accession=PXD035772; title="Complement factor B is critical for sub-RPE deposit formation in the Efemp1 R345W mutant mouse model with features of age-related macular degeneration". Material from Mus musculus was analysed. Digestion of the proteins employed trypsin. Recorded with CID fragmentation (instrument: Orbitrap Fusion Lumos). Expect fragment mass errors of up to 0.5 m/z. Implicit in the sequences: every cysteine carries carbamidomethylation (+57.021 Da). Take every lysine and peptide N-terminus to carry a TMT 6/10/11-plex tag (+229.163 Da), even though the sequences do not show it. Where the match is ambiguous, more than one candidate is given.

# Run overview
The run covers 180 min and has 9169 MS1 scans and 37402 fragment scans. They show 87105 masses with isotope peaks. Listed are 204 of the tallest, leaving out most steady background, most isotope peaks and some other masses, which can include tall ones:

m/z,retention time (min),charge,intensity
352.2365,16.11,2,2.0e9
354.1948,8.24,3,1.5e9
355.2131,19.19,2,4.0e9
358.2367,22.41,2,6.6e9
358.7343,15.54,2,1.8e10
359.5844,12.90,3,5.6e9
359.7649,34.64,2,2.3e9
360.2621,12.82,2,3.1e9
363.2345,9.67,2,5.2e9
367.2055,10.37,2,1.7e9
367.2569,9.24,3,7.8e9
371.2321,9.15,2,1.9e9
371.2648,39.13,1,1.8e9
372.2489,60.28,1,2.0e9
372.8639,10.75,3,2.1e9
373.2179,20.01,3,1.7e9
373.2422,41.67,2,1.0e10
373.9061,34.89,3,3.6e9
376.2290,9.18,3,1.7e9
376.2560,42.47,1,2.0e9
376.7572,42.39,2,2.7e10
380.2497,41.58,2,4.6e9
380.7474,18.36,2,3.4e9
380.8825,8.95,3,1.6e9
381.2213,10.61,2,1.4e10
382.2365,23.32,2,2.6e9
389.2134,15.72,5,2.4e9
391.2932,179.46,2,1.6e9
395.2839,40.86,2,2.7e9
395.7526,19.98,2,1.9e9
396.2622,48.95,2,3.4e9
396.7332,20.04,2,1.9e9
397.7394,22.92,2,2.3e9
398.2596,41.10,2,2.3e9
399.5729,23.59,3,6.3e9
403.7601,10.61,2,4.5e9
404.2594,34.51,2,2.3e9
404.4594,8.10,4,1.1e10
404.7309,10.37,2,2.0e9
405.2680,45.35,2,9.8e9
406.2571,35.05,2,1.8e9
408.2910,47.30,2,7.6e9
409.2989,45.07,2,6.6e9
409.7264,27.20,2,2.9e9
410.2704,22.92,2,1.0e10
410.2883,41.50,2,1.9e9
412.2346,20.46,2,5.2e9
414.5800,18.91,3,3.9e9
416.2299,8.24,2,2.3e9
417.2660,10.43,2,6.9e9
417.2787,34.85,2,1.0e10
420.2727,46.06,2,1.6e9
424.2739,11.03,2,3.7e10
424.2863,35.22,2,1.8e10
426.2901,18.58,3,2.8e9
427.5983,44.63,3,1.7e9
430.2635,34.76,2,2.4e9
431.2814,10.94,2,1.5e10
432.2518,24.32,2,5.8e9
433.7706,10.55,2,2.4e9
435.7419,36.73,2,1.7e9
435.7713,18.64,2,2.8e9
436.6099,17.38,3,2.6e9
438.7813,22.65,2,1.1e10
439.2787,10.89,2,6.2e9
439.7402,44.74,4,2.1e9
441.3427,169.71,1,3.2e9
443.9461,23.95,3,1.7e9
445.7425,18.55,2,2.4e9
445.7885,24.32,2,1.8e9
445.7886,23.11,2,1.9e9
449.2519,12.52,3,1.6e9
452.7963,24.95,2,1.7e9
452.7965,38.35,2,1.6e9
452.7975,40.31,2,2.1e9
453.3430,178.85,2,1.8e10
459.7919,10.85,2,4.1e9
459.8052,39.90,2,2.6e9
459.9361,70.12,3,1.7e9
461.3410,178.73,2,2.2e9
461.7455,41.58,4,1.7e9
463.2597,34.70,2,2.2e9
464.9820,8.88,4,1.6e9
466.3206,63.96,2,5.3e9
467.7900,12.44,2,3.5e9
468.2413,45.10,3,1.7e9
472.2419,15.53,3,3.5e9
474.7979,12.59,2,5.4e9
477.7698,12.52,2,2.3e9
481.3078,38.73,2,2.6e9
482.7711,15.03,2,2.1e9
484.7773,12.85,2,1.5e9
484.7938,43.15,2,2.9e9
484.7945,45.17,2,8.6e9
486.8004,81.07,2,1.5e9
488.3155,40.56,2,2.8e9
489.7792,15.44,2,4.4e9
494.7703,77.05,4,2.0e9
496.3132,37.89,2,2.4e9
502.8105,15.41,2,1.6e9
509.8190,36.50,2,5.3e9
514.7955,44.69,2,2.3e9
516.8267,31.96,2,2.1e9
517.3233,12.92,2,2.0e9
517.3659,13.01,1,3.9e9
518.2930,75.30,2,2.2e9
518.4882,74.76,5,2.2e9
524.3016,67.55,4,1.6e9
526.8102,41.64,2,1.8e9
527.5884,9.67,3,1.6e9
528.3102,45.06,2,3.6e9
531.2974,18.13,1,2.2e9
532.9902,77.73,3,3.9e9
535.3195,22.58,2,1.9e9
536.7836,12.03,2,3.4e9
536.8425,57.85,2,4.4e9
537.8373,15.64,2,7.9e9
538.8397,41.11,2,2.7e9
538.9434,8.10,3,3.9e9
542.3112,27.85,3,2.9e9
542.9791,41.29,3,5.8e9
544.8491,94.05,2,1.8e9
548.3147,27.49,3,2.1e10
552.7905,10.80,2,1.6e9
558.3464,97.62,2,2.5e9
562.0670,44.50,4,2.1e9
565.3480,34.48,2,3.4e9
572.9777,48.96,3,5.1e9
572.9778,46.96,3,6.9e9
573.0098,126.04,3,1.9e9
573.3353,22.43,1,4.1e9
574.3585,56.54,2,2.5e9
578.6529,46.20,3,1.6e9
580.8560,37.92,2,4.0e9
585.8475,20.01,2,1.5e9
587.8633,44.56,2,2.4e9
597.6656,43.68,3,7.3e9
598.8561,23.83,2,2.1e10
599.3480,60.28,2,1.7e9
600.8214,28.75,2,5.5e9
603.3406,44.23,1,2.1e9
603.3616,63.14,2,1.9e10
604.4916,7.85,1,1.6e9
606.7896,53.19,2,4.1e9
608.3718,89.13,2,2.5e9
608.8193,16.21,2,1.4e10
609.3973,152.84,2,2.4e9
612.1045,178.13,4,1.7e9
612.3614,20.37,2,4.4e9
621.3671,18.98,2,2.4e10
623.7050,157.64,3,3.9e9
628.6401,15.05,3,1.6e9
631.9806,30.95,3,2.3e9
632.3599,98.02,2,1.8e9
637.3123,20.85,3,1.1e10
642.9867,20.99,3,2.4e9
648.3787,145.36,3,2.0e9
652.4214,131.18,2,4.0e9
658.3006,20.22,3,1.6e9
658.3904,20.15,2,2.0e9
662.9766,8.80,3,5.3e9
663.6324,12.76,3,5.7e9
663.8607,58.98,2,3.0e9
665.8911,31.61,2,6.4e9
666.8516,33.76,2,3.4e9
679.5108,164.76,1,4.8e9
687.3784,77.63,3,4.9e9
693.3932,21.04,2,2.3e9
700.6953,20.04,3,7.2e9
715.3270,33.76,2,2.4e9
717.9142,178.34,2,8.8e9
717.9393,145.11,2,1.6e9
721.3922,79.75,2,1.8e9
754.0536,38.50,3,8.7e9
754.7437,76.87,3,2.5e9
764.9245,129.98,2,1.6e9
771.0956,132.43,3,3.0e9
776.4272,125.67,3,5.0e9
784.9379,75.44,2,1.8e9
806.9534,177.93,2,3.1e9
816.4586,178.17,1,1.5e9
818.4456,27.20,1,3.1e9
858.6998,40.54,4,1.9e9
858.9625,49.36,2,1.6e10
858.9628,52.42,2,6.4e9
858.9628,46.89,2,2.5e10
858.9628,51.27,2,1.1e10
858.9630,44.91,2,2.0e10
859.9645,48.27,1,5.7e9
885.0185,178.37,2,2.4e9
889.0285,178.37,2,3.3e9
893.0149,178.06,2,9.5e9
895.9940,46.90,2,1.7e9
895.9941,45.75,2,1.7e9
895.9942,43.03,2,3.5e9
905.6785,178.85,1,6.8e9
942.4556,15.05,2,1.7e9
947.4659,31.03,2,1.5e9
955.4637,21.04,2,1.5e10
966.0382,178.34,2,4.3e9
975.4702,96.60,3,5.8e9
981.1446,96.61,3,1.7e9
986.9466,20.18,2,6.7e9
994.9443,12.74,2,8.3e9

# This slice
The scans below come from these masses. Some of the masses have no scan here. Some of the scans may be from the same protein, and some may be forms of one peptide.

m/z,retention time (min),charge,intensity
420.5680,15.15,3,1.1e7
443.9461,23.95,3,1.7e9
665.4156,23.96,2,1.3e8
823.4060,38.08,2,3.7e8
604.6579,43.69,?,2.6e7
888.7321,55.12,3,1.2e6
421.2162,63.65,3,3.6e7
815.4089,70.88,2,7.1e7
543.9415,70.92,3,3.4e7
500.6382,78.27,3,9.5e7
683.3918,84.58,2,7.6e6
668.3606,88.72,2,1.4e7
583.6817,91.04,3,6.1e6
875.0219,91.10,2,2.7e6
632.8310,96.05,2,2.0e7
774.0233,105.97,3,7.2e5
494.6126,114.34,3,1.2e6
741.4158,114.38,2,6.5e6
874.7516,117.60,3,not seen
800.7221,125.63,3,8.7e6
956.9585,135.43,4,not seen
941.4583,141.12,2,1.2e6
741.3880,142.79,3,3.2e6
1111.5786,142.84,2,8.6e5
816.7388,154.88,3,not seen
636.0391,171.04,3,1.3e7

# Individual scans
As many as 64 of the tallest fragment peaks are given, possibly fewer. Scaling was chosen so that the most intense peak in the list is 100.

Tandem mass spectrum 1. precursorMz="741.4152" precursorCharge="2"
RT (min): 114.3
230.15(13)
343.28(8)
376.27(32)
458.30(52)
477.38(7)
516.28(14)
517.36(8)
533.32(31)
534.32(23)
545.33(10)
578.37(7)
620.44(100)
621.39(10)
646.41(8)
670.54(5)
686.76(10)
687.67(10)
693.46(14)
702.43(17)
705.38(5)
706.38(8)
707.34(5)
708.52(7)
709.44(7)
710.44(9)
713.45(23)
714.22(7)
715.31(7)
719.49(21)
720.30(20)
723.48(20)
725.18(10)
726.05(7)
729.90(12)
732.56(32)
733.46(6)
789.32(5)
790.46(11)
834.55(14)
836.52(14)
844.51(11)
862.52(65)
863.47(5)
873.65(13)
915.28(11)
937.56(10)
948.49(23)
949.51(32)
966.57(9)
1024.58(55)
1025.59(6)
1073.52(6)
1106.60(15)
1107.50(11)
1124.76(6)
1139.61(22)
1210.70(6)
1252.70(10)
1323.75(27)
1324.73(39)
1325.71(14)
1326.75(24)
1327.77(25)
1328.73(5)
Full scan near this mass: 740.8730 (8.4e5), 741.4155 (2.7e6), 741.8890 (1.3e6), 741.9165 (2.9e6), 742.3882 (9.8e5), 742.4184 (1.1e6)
Suggested sequence: LDSTSEPFK (high, 99%)
Protein: TSC22 domain family protein 1 (Tsc22d1, P62500)
Interpreted peaks: {"y1": 376.27, "y3": 620.44, "y5": 836.52, "y6": 937.56, "y7": 1024.58, "y8": 1139.61, "b1": 343.28, "b2": 458.30, "b3": 545.33, "b4": 646.41, "b5": 733.46, "b6": 862.52, "b8": 1106.60, "b5-H2O": 715.31, "b6-H2O": 844.51, "a5": 705.38, "precursor-H2O^2": 732.56, "y3 13C": 621.39, "b6 13C": 863.47, "y7 13C": 1025.59, "b8 13C": 1107.50}

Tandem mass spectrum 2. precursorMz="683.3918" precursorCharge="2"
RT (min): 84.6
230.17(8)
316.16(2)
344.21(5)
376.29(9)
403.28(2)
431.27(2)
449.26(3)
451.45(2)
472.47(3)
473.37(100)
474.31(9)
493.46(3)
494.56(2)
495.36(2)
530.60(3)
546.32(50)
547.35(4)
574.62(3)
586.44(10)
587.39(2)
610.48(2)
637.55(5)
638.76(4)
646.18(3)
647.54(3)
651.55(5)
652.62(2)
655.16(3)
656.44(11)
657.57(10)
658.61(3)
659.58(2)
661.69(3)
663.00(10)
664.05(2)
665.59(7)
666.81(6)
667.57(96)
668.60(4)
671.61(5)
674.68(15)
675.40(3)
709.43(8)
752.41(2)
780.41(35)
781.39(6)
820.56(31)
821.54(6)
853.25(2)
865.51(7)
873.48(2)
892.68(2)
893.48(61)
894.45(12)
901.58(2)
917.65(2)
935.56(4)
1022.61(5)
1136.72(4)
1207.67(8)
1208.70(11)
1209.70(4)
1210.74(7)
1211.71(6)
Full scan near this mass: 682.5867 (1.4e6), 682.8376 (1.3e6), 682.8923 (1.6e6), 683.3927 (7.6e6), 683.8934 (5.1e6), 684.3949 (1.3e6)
Suggested sequence: NSDYAIPK (high, 99%)
Protein: Phospholipid-transporting ATPase IH (Atp11a, P98197)
Interpreted peaks: {"y1": 376.29, "y2": 473.37, "y3": 586.44, "y5": 820.56, "y6": 935.56, "y7": 1022.61, "b1": 344.21, "b2": 431.27, "b3": 546.32, "b4": 709.43, "b5": 780.41, "b6": 893.48, "y6-H2O": 917.65, "a1": 316.16, "a2": 403.28, "a5": 752.41, "a6": 865.51, "precursor-H2O^2": 674.68, "y2 13C": 474.31, "b3 13C": 547.35, "y3 13C": 587.39, "b5 13C": 781.39, "y5 13C": 821.54, "b6 13C": 894.45}

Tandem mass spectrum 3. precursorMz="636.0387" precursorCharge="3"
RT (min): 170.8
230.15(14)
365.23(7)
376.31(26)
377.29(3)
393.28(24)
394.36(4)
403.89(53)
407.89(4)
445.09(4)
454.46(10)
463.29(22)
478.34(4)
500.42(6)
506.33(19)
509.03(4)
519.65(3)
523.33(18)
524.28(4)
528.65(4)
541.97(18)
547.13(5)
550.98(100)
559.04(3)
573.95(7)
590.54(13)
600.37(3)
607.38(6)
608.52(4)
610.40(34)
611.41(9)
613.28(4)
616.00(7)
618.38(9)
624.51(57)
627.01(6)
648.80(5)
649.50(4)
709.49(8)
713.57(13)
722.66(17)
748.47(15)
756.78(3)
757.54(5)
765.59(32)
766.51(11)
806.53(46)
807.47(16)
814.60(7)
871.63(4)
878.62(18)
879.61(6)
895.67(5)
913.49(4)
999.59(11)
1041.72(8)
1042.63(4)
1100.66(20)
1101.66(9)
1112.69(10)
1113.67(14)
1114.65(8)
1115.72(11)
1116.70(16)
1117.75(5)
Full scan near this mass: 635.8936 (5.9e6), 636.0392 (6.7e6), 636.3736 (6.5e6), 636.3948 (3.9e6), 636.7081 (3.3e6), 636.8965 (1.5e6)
Suggested sequence: LEQLTGQTPVFSK (high, 99%)
Protein: Large ribosomal subunit protein uL5 (Rpl11, Q9CXW4)
Interpreted peaks: {"y1": 376.31, "y2": 463.29, "y3": 610.40, "y4": 709.49, "y5": 806.53, "y5^2": 403.89, "y6^2": 454.46, "b3": 600.37, "b5": 814.60, "b6": 871.63, "b7": 999.59, "b7^2": 500.42, "b8": 1100.66, "b8^2": 550.98, "b10^2": 648.80, "b11^2": 722.66, "b8-H2O^2": 541.97, "b9-H2O^2": 590.54, "b11-H2O^2 or b4": 713.57, "y1 13C": 377.29, "y3 13C": 611.41, "y5 13C": 807.47, "b8 13C": 1101.66}

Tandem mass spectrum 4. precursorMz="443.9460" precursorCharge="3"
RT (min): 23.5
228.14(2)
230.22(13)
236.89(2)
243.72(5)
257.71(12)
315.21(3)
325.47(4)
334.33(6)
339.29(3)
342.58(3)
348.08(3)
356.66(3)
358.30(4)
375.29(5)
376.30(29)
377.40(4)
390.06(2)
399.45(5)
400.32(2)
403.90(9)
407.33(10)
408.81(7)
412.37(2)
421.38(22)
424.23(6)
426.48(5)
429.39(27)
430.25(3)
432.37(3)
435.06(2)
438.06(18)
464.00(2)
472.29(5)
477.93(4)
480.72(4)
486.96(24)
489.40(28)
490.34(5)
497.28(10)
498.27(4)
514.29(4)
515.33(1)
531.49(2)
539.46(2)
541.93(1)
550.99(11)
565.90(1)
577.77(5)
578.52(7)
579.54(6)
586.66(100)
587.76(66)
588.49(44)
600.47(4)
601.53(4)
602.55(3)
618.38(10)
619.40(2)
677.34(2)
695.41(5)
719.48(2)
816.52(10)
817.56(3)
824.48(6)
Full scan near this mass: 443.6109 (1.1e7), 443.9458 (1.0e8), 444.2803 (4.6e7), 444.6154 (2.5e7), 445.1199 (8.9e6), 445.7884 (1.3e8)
Suggested sequence: QRPTEIK (high, 99%)
Protein: Keratin, type I cytoskeletal 14 (Krt14, Q61781) (or a close relative)
Interpreted peaks: {"y1": 376.30, "y2": 489.40, "y3": 618.38, "y4": 719.48, "y5": 816.52, "y5^2": 408.81, "y6^2": 486.96, "b2": 514.29, "b2^2": 257.71, "b5^2": 421.38, "b2-NH3": 497.28, "precursor-H2O^3": 438.06, "y1 13C": 377.40, "y2 13C": 490.34, "b2-NH3 13C": 498.27, "b2 13C": 515.33, "y3 13C": 619.40, "y5 13C": 817.56}

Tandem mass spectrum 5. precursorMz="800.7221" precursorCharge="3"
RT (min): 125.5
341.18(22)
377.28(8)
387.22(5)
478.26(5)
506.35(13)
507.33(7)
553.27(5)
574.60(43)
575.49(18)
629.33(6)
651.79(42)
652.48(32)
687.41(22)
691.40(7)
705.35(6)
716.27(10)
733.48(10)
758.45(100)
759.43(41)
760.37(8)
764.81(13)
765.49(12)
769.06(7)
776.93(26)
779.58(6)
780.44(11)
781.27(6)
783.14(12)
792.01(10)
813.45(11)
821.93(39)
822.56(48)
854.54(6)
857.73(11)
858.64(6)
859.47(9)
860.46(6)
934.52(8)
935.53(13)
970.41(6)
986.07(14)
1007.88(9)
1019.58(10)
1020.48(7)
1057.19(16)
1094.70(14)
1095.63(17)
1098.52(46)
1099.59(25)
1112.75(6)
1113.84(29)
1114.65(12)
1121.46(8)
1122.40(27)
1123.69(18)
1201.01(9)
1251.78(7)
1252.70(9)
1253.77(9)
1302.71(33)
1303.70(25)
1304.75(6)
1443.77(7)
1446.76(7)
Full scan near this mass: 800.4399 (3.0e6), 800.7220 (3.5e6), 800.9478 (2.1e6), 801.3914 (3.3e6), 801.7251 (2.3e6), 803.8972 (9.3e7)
Suggested sequence: EEAQAPDQPDACTELEVIR (fairly high, 90%)
Protein: Pleckstrin homology domain-containing family M member 2 (Plekhm2, Q80TQ5)
Interpreted peaks: {"y3": 387.22, "y5": 629.33, "y7": 859.47, "y8": 1019.58, "y11": 1302.71, "y11^2": 651.79, "y12^2": 716.27, "y15^2": 857.73, "b4": 687.41, "b7": 970.41, "b8": 1098.52, "b11^2": 691.40, "b16^2": 1007.88, "b17^2": 1057.19, "b18^2": 1113.84, "y6 or b5": 758.45, "y14^2 or b13^2": 821.93, "y7 13C": 860.46, "y8 13C": 1020.48, "b8 13C": 1099.59, "y11 13C": 1303.70}

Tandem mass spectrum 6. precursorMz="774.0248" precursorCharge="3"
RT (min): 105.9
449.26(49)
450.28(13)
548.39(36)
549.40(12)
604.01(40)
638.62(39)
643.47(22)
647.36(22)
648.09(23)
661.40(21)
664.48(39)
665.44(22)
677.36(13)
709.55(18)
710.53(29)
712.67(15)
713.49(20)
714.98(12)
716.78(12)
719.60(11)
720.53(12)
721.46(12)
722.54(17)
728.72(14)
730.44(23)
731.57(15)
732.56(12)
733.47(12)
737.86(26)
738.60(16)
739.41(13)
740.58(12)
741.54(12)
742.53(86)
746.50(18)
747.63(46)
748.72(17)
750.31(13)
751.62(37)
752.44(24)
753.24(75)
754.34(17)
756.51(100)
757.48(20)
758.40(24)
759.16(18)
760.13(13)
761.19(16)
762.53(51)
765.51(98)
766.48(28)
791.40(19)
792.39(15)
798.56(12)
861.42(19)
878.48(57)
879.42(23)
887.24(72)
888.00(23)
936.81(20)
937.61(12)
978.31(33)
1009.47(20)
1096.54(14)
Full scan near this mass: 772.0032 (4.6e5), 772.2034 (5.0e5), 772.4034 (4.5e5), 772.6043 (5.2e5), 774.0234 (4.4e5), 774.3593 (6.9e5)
Suggested sequence: SAYITPCTTSMSNEVCNR (high, 99%)
Protein: GDNF family receptor alpha-1 (Gfra1, P97785)
Interpreted peaks: {"y3": 449.26, "y4": 548.39, "y5": 677.36, "y6": 791.40, "y7": 878.48, "y8": 1009.47, "y9": 1096.54, "b4": 664.48, "b14^2": 887.24, "b15^2": 936.81, "y7-NH3": 861.42, "b9-H2O^2": 604.01, "b12-H2O^2": 756.51, "b5 or b12^2": 765.51, "y3 13C": 450.28, "y4 13C": 549.40, "b4 13C": 665.44, "y7 13C": 879.42}

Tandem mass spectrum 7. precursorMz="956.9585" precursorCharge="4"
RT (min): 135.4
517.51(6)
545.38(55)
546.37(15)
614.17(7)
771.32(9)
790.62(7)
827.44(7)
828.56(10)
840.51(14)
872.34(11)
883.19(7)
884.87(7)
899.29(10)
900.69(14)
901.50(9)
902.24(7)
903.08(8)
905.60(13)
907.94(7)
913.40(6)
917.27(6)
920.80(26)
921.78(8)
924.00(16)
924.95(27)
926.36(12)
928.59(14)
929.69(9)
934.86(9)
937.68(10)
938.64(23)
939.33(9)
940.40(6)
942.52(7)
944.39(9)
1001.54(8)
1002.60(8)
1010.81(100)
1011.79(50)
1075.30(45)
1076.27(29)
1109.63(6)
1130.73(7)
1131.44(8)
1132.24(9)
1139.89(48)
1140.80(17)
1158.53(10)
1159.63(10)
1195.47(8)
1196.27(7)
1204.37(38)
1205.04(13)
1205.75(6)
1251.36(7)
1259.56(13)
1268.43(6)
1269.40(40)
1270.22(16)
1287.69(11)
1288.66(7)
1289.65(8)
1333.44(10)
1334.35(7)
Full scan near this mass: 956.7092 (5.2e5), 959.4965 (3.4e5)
Suggested sequence: TTIPEEEEEEEEEPIGVAVEEERFHQQGAPR as its M+2 isotope (fairly high, 90%)
Protein: Lamin-B1 (Lmnb1, P14733)
Interpreted peaks: {"y14^2": 827.44, "y16^2": 905.60, "y18^2": 1010.81, "y19^2": 1075.30, "y20^2": 1139.89, "y21^2": 1204.37, "y23^2": 1333.44, "b3": 545.38, "b5": 771.32, "b6": 900.69, "b8": 1158.53, "b9": 1287.69, "a3": 517.51, "b3 13C": 546.37, "b6 13C": 901.50, "b9 13C": 1288.66}

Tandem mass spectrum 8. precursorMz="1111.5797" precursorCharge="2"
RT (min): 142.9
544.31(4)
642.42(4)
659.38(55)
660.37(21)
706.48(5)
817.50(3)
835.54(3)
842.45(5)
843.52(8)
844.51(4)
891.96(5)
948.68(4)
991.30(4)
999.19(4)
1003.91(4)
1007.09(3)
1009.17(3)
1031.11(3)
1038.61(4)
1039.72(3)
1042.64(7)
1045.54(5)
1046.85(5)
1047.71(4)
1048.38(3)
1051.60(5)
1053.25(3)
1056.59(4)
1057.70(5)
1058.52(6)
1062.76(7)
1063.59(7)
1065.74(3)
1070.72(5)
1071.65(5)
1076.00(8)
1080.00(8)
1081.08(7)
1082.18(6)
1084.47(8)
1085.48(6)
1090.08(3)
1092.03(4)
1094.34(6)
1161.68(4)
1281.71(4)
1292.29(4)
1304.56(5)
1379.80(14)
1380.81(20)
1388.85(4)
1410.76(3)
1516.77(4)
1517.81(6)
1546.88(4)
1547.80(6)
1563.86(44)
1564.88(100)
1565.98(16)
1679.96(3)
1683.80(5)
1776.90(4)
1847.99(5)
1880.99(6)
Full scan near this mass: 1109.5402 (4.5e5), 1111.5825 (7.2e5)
Suggested sequence: ISNDPSPGYNIEQMAK (fairly high, 90%)
Protein: tRNA N6-adenosine threonylcarbamoyltransferase (Osgep, Q8BWU5)
Interpreted peaks: {"y4": 706.48, "y5": 835.54, "y6": 948.68, "y7": 1062.76, "y10": 1379.80, "y12": 1563.86, "b3": 544.31, "b4": 659.38, "b6": 843.52, "b12": 1516.77, "y5-H2O": 817.50, "y7-NH3": 1045.54, "y12-NH3": 1546.88, "b4-NH3": 642.42, "b4 13C": 660.37, "b6 13C": 844.51}

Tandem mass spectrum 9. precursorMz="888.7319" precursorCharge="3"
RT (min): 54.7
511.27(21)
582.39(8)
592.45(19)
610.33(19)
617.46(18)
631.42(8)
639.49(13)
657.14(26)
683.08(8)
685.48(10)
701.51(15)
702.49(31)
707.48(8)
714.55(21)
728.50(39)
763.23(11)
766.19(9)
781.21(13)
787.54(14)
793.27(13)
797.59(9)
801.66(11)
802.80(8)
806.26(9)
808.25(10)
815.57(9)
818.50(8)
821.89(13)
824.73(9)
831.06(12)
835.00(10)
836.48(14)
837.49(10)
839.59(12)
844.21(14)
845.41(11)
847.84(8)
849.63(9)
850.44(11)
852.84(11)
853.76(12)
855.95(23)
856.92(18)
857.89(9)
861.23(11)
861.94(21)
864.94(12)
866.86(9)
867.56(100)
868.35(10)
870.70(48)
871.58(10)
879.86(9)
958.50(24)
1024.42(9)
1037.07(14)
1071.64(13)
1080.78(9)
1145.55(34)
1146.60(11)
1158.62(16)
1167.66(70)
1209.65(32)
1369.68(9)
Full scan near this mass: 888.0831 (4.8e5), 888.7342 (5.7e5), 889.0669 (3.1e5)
Suggested sequence: DSGQPEDLSHCPM(+15.99)EEDSEK (medium, 70%) or DSGQPEDLSHCP(+15.99)MEEDSEK (very low, 25%)
Protein: Double-stranded RNA-specific adenosine deaminase (Adar, Q99MU3)
Interpreted peaks for the first candidate: {"y3": 592.45, "y4": 707.48, "y5": 836.48, "y8": 1209.65, "y9": 1369.68, "y9^2": 685.48, "y11^2": 797.59, "b4": 617.46, "b5": 714.55, "b7": 958.50, "b8": 1071.64, "b9": 1158.62, "b11^2": 728.50, "b13^2": 850.44, "b16^2": 1037.07, "b17^2": 1080.78, "y5-H2O": 818.50, "b10-H2O^2": 639.49, "y5 13C": 837.49}

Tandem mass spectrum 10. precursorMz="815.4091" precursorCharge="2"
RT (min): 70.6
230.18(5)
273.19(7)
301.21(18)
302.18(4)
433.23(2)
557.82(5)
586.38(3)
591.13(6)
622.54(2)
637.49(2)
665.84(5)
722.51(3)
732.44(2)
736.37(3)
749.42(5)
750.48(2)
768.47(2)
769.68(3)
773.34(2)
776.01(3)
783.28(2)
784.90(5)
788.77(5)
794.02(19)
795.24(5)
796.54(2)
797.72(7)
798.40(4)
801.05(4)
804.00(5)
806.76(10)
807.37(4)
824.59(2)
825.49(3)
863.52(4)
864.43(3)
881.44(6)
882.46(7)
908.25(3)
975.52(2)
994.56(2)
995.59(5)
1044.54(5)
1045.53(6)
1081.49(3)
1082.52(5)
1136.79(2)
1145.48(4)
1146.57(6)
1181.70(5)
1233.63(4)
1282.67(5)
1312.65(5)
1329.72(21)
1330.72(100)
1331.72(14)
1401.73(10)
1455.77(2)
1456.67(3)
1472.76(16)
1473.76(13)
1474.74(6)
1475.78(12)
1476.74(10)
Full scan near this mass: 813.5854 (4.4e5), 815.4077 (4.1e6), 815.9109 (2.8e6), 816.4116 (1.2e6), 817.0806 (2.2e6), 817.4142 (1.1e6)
Suggested sequence: APSTYGGMSVTSSR (high, 99%)
Protein: Keratin, type I cytoskeletal 14 (Krt14, Q61781) (or a close relative)
Interpreted peaks: {"y8": 824.59, "y9": 881.44, "y10": 1044.54, "y11": 1145.48, "y13": 1329.72, "b1": 301.21, "b4": 586.38, "b8": 994.56, "b9": 1081.49, "b13": 1455.77, "y4-NH3": 433.23, "y13-NH3": 1312.65, "a1": 273.19}

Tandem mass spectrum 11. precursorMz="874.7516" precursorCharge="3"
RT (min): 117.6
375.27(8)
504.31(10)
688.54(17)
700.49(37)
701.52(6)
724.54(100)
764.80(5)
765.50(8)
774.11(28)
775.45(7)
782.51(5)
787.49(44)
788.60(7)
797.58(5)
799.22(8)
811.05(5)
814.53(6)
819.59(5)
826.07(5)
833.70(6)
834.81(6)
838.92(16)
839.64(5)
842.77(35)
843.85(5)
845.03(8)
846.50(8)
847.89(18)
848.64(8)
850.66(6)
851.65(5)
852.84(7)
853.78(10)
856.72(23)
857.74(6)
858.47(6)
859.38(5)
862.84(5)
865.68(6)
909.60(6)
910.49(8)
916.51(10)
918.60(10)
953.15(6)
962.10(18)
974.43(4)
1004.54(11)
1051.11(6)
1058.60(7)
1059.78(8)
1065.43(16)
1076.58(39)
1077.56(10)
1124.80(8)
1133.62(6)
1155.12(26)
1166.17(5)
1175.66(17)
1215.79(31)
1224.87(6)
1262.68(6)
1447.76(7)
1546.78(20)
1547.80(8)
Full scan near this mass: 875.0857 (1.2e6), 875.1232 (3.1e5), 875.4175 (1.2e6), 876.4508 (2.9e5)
Suggested sequence: EDTLSTGAEENAVCESPVETVR (high, 99%)
Protein: Breast carcinoma-amplified sequence 1 homolog (Bcas1, Q80YN3)
Interpreted peaks: {"y3": 375.27, "y4": 504.31, "y6": 700.49, "y7": 787.49, "y8": 916.51, "y9": 1076.58, "y10": 1175.66, "b4": 688.54, "b5": 775.45, "b8": 1004.54, "b9": 1133.62, "b10": 1262.68, "b12": 1447.76, "b12^2": 724.54, "b13": 1546.78, "b13^2": 774.11, "b14^2": 853.78, "b15^2": 918.60, "b16^2": 962.10, "b19^2": 1124.80, "y9-H2O": 1058.60, "b6-H2O": 858.47, "b14-H2O^2": 845.03, "b15-H2O^2": 909.60, "b16-H2O^2": 953.15, "b18-H2O^2": 1051.11, "b20-H2O^2": 1166.17, "b21-H2O^2": 1215.79, "y6 13C": 701.52, "y7 13C": 788.60, "y9 13C": 1077.56, "b13 13C": 1547.80}

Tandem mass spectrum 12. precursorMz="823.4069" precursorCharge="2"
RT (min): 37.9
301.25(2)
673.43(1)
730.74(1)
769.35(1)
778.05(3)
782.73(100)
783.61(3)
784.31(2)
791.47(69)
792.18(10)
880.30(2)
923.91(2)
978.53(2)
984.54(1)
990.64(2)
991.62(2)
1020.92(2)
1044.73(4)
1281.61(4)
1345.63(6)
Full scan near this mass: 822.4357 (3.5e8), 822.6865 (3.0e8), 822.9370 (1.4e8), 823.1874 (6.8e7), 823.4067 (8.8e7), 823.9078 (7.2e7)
Suggested sequence: APSTYGGM(+15.99)SVTSSR (low, 60%)
Protein: Keratin, type I cytoskeletal 14 (Krt14, Q61781) (or a close relative), if the peptide is right
Interpreted peaks: {"y13": 1345.63, "b1": 301.25}

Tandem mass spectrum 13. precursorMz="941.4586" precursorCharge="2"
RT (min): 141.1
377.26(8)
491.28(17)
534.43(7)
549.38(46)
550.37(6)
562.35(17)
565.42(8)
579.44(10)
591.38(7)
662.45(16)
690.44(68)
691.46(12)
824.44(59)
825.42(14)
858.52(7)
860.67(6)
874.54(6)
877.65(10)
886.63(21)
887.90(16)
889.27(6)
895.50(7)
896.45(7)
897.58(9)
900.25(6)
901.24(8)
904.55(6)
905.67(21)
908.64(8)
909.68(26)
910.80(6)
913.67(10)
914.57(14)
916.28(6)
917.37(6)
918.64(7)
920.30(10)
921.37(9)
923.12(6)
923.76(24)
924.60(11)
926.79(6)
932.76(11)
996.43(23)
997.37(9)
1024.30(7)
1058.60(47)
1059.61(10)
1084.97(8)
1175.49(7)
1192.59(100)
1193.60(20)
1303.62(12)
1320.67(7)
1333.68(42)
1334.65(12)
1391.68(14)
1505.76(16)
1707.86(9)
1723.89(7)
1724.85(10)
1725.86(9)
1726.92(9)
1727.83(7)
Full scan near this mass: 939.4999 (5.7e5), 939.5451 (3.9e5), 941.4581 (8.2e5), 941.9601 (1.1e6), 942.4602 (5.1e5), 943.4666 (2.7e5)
Suggested sequence: FNAQPVGDCDFNIR (high, 99%)
Protein: mRNA-capping enzyme (Rngtt, O55236)
Interpreted peaks: {"y4": 549.38, "y6": 824.44, "y8": 996.43, "y10": 1192.59, "y11": 1320.67, "y12": 1391.68, "y13": 1505.76, "b1": 377.26, "b2": 491.28, "b3": 562.35, "b4": 690.44, "b6": 886.63, "b8": 1058.60, "b10": 1333.68, "b13": 1707.86, "y10-NH3": 1175.49, "y11-NH3": 1303.62, "a3": 534.43, "a4": 662.45, "a6": 858.52, "precursor-H2O^2": 932.76, "y4 13C": 550.37, "b4 13C": 691.46, "y6 13C": 825.42, "y8 13C": 997.37, "b8 13C": 1059.61, "y10 13C": 1193.60, "b10 13C": 1334.65}

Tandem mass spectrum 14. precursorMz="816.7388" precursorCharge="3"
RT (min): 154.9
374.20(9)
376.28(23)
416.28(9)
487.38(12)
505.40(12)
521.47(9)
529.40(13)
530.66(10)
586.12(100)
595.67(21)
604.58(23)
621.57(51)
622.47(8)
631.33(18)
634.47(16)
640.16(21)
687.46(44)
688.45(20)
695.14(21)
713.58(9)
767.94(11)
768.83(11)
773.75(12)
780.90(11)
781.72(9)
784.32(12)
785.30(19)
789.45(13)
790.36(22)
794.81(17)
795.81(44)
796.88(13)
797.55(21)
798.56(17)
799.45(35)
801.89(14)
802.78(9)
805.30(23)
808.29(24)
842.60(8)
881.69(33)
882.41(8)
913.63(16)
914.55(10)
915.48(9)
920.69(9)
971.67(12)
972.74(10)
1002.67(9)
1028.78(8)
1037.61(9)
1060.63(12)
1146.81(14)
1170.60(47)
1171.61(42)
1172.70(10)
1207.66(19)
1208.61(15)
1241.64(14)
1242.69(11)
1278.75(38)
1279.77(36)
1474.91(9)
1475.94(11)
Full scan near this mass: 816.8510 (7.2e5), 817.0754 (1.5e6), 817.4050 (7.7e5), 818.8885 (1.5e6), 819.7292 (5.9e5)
Suggested sequence: SVIGTPEFM(+15.99)APEM(+15.99)YEEK (high, 99%)
Protein: Serine/threonine-protein kinase WNK1 (Wnk1, P83741) (or a close relative)
Interpreted peaks: {"y1": 376.28, "y2": 505.40, "y3": 634.47, "y4": 797.55, "y7": 1170.60, "y7^2": 586.12, "y8": 1241.64, "y8^2": 621.57, "y9^2": 695.14, "y12^2": 881.69, "b2": 416.28, "b3": 529.40, "b5": 687.46, "b7": 913.63, "b8": 1060.63, "b9": 1207.66, "b9^2": 604.58, "b10": 1278.75, "b10^2": 640.16, "y2-H2O": 487.38, "b7 13C": 914.55, "y7 13C": 1171.61, "b9 13C": 1208.61, "y8 13C": 1242.69, "b10 13C": 1279.77}

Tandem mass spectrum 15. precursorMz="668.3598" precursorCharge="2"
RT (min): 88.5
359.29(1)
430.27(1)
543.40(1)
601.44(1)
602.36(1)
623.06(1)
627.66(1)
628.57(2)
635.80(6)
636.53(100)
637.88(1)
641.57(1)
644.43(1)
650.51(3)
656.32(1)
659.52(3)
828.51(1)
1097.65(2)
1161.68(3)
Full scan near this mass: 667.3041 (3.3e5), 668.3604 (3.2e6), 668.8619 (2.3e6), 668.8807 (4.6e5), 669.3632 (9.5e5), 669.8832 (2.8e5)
Suggested sequence: EALTLAM(+15.99)ADR (fairly high, 90%)
Protein: Synemin (Synm, Q70IV5)
Interpreted peaks: {"b1": 359.29, "b2": 430.27, "b3": 543.40, "b4": 644.43, "b6": 828.51, "b9": 1161.68, "precursor-H2O^2": 659.52}

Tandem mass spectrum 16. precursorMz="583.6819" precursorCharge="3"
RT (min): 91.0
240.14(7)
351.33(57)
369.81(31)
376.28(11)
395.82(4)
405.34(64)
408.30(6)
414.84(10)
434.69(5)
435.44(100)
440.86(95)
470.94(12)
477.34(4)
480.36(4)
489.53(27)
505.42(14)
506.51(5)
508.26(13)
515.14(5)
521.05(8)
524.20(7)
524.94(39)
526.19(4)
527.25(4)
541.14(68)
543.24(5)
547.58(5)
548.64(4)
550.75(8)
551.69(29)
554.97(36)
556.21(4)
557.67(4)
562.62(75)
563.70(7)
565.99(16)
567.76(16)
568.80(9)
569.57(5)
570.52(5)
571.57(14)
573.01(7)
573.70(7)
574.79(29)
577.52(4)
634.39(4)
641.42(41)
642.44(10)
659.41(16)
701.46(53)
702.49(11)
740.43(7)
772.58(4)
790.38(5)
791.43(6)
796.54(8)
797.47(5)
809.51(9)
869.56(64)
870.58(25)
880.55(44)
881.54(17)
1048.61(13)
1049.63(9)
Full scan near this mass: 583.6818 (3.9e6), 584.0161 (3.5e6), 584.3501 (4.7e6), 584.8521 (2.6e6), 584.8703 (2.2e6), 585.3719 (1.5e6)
Suggested sequence: TAPAAPAAPAPVEK (high, 99%)
Protein: Histone H1.3 (H1-3, P43277)
Interpreted peaks: {"y1": 376.28, "y2": 505.42, "y4": 701.46, "y4^2": 351.33, "y5": 772.58, "y6": 869.56, "y6^2": 435.44, "y7^2": 470.94, "y9^2": 554.97, "b5": 641.42, "b6^2": 369.81, "b7": 809.51, "b7^2": 405.34, "b8": 880.55, "b8^2": 440.86, "b9^2": 489.53, "b10": 1048.61, "b10^2": 524.94, "b9-H2O^2": 480.36, "b5 13C": 642.44, "y4 13C": 702.49, "y6 13C": 870.58, "b8 13C": 881.54, "b10 13C": 1049.63}

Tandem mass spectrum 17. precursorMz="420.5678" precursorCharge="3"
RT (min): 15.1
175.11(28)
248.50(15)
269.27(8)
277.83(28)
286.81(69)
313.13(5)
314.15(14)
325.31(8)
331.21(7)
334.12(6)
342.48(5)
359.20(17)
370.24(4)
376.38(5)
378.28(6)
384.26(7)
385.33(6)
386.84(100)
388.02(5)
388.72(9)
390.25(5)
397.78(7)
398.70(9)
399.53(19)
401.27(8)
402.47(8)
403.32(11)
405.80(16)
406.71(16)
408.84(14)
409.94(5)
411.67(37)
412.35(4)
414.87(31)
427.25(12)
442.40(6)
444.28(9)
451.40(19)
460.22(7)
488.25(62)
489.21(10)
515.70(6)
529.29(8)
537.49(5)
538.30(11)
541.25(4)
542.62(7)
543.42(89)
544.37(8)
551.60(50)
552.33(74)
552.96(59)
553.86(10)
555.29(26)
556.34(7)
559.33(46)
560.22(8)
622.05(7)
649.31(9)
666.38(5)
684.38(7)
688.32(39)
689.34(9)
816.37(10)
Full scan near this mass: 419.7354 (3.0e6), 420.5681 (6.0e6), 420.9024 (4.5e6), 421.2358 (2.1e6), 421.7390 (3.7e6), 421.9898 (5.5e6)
Suggested sequence: EEAEQIRR (high, 99%)
Protein: 2-oxoglutarate and iron-dependent oxygenase domain-containing protein 3 (Ogfod3, Q9D136)
Interpreted peaks: {"y1": 175.11, "y3": 444.28, "y4^2": 286.81, "y6^2": 386.84, "y7^2": 451.40, "b1": 359.20, "b2": 488.25, "b3": 559.33, "b4": 688.32, "b5": 816.37, "b5^2": 408.84, "b7^2": 543.42, "y2-NH3": 314.15, "y3-NH3": 427.25, "y4-NH3": 555.29, "y5-NH3": 684.38, "b3-H2O": 541.25, "a2": 460.22, "precursor-H2O^3": 414.87, "b2 13C": 489.21, "y4-NH3 13C": 556.34, "b3 13C": 560.22, "b4 13C": 689.34}

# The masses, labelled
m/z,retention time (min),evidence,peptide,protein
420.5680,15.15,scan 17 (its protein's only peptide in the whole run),EEAEQIRR,Ogfod3 (rests on one peptide)
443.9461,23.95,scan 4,QRPTEIK,Krt14 (or a close relative)
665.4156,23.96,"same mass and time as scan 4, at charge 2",QRPTEIK,Krt14 (or a close relative)
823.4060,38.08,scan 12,APSTYGGM(+15.99)SVTSSR (uncertain),"Krt14 (or a close relative), if the peptide is right"
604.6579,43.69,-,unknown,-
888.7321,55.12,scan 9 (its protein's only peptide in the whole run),DSGQPEDLSHCPM(+15.99)EEDSEK (site uncertain),Adar (rests on one peptide)
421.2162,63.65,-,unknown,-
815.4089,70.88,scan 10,APSTYGGMSVTSSR,Krt14 (or a close relative)
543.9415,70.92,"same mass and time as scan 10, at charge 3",APSTYGGMSVTSSR,Krt14 (or a close relative)
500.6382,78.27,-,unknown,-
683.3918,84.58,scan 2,NSDYAIPK,Atp11a
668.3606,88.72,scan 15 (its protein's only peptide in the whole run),EALTLAM(+15.99)ADR,Synm (rests on one peptide)
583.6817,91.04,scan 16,TAPAAPAAPAPVEK,H1-3
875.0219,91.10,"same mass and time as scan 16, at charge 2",TAPAAPAAPAPVEK,H1-3
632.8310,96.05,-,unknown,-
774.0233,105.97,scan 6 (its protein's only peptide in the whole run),SAYITPCTTSMSNEVCNR,Gfra1 (rests on one peptide)
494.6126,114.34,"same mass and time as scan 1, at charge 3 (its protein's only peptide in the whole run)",LDSTSEPFK,Tsc22d1 (rests on one peptide)
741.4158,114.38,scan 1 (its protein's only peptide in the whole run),LDSTSEPFK,Tsc22d1 (rests on one peptide)
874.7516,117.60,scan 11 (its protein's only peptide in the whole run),EDTLSTGAEENAVCESPVETVR,Bcas1 (rests on one peptide)
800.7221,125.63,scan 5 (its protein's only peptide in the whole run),EEAQAPDQPDACTELEVIR,Plekhm2 (rests on one peptide)
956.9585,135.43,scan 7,TTIPEEEEEEEEEPIGVAVEEERFHQQGAPR as its M+2 isotope,Lmnb1
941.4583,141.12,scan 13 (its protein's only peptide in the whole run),FNAQPVGDCDFNIR,Rngtt (rests on one peptide)
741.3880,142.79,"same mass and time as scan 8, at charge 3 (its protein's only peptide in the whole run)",ISNDPSPGYNIEQMAK,Osgep (rests on one peptide)
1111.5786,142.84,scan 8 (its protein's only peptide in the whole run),ISNDPSPGYNIEQMAK,Osgep (rests on one peptide)
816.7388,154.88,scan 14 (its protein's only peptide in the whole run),SVIGTPEFM(+15.99)APEM(+15.99)YEEK,Wnk1 (or a close relative) (rests on one peptide)
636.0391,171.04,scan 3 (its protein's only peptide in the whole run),LEQLTGQTPVFSK,Rpl11 (rests on one peptide)

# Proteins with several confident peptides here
- Scans 4 and 10: 2 peptides of Keratin, type I cytoskeletal 14 (Krt14, Q61781). These scans cover residues 38-51 and 160-166 of its 484 residues. 1 of the peptides could also come from a close relative. Scan 12 may belong here too.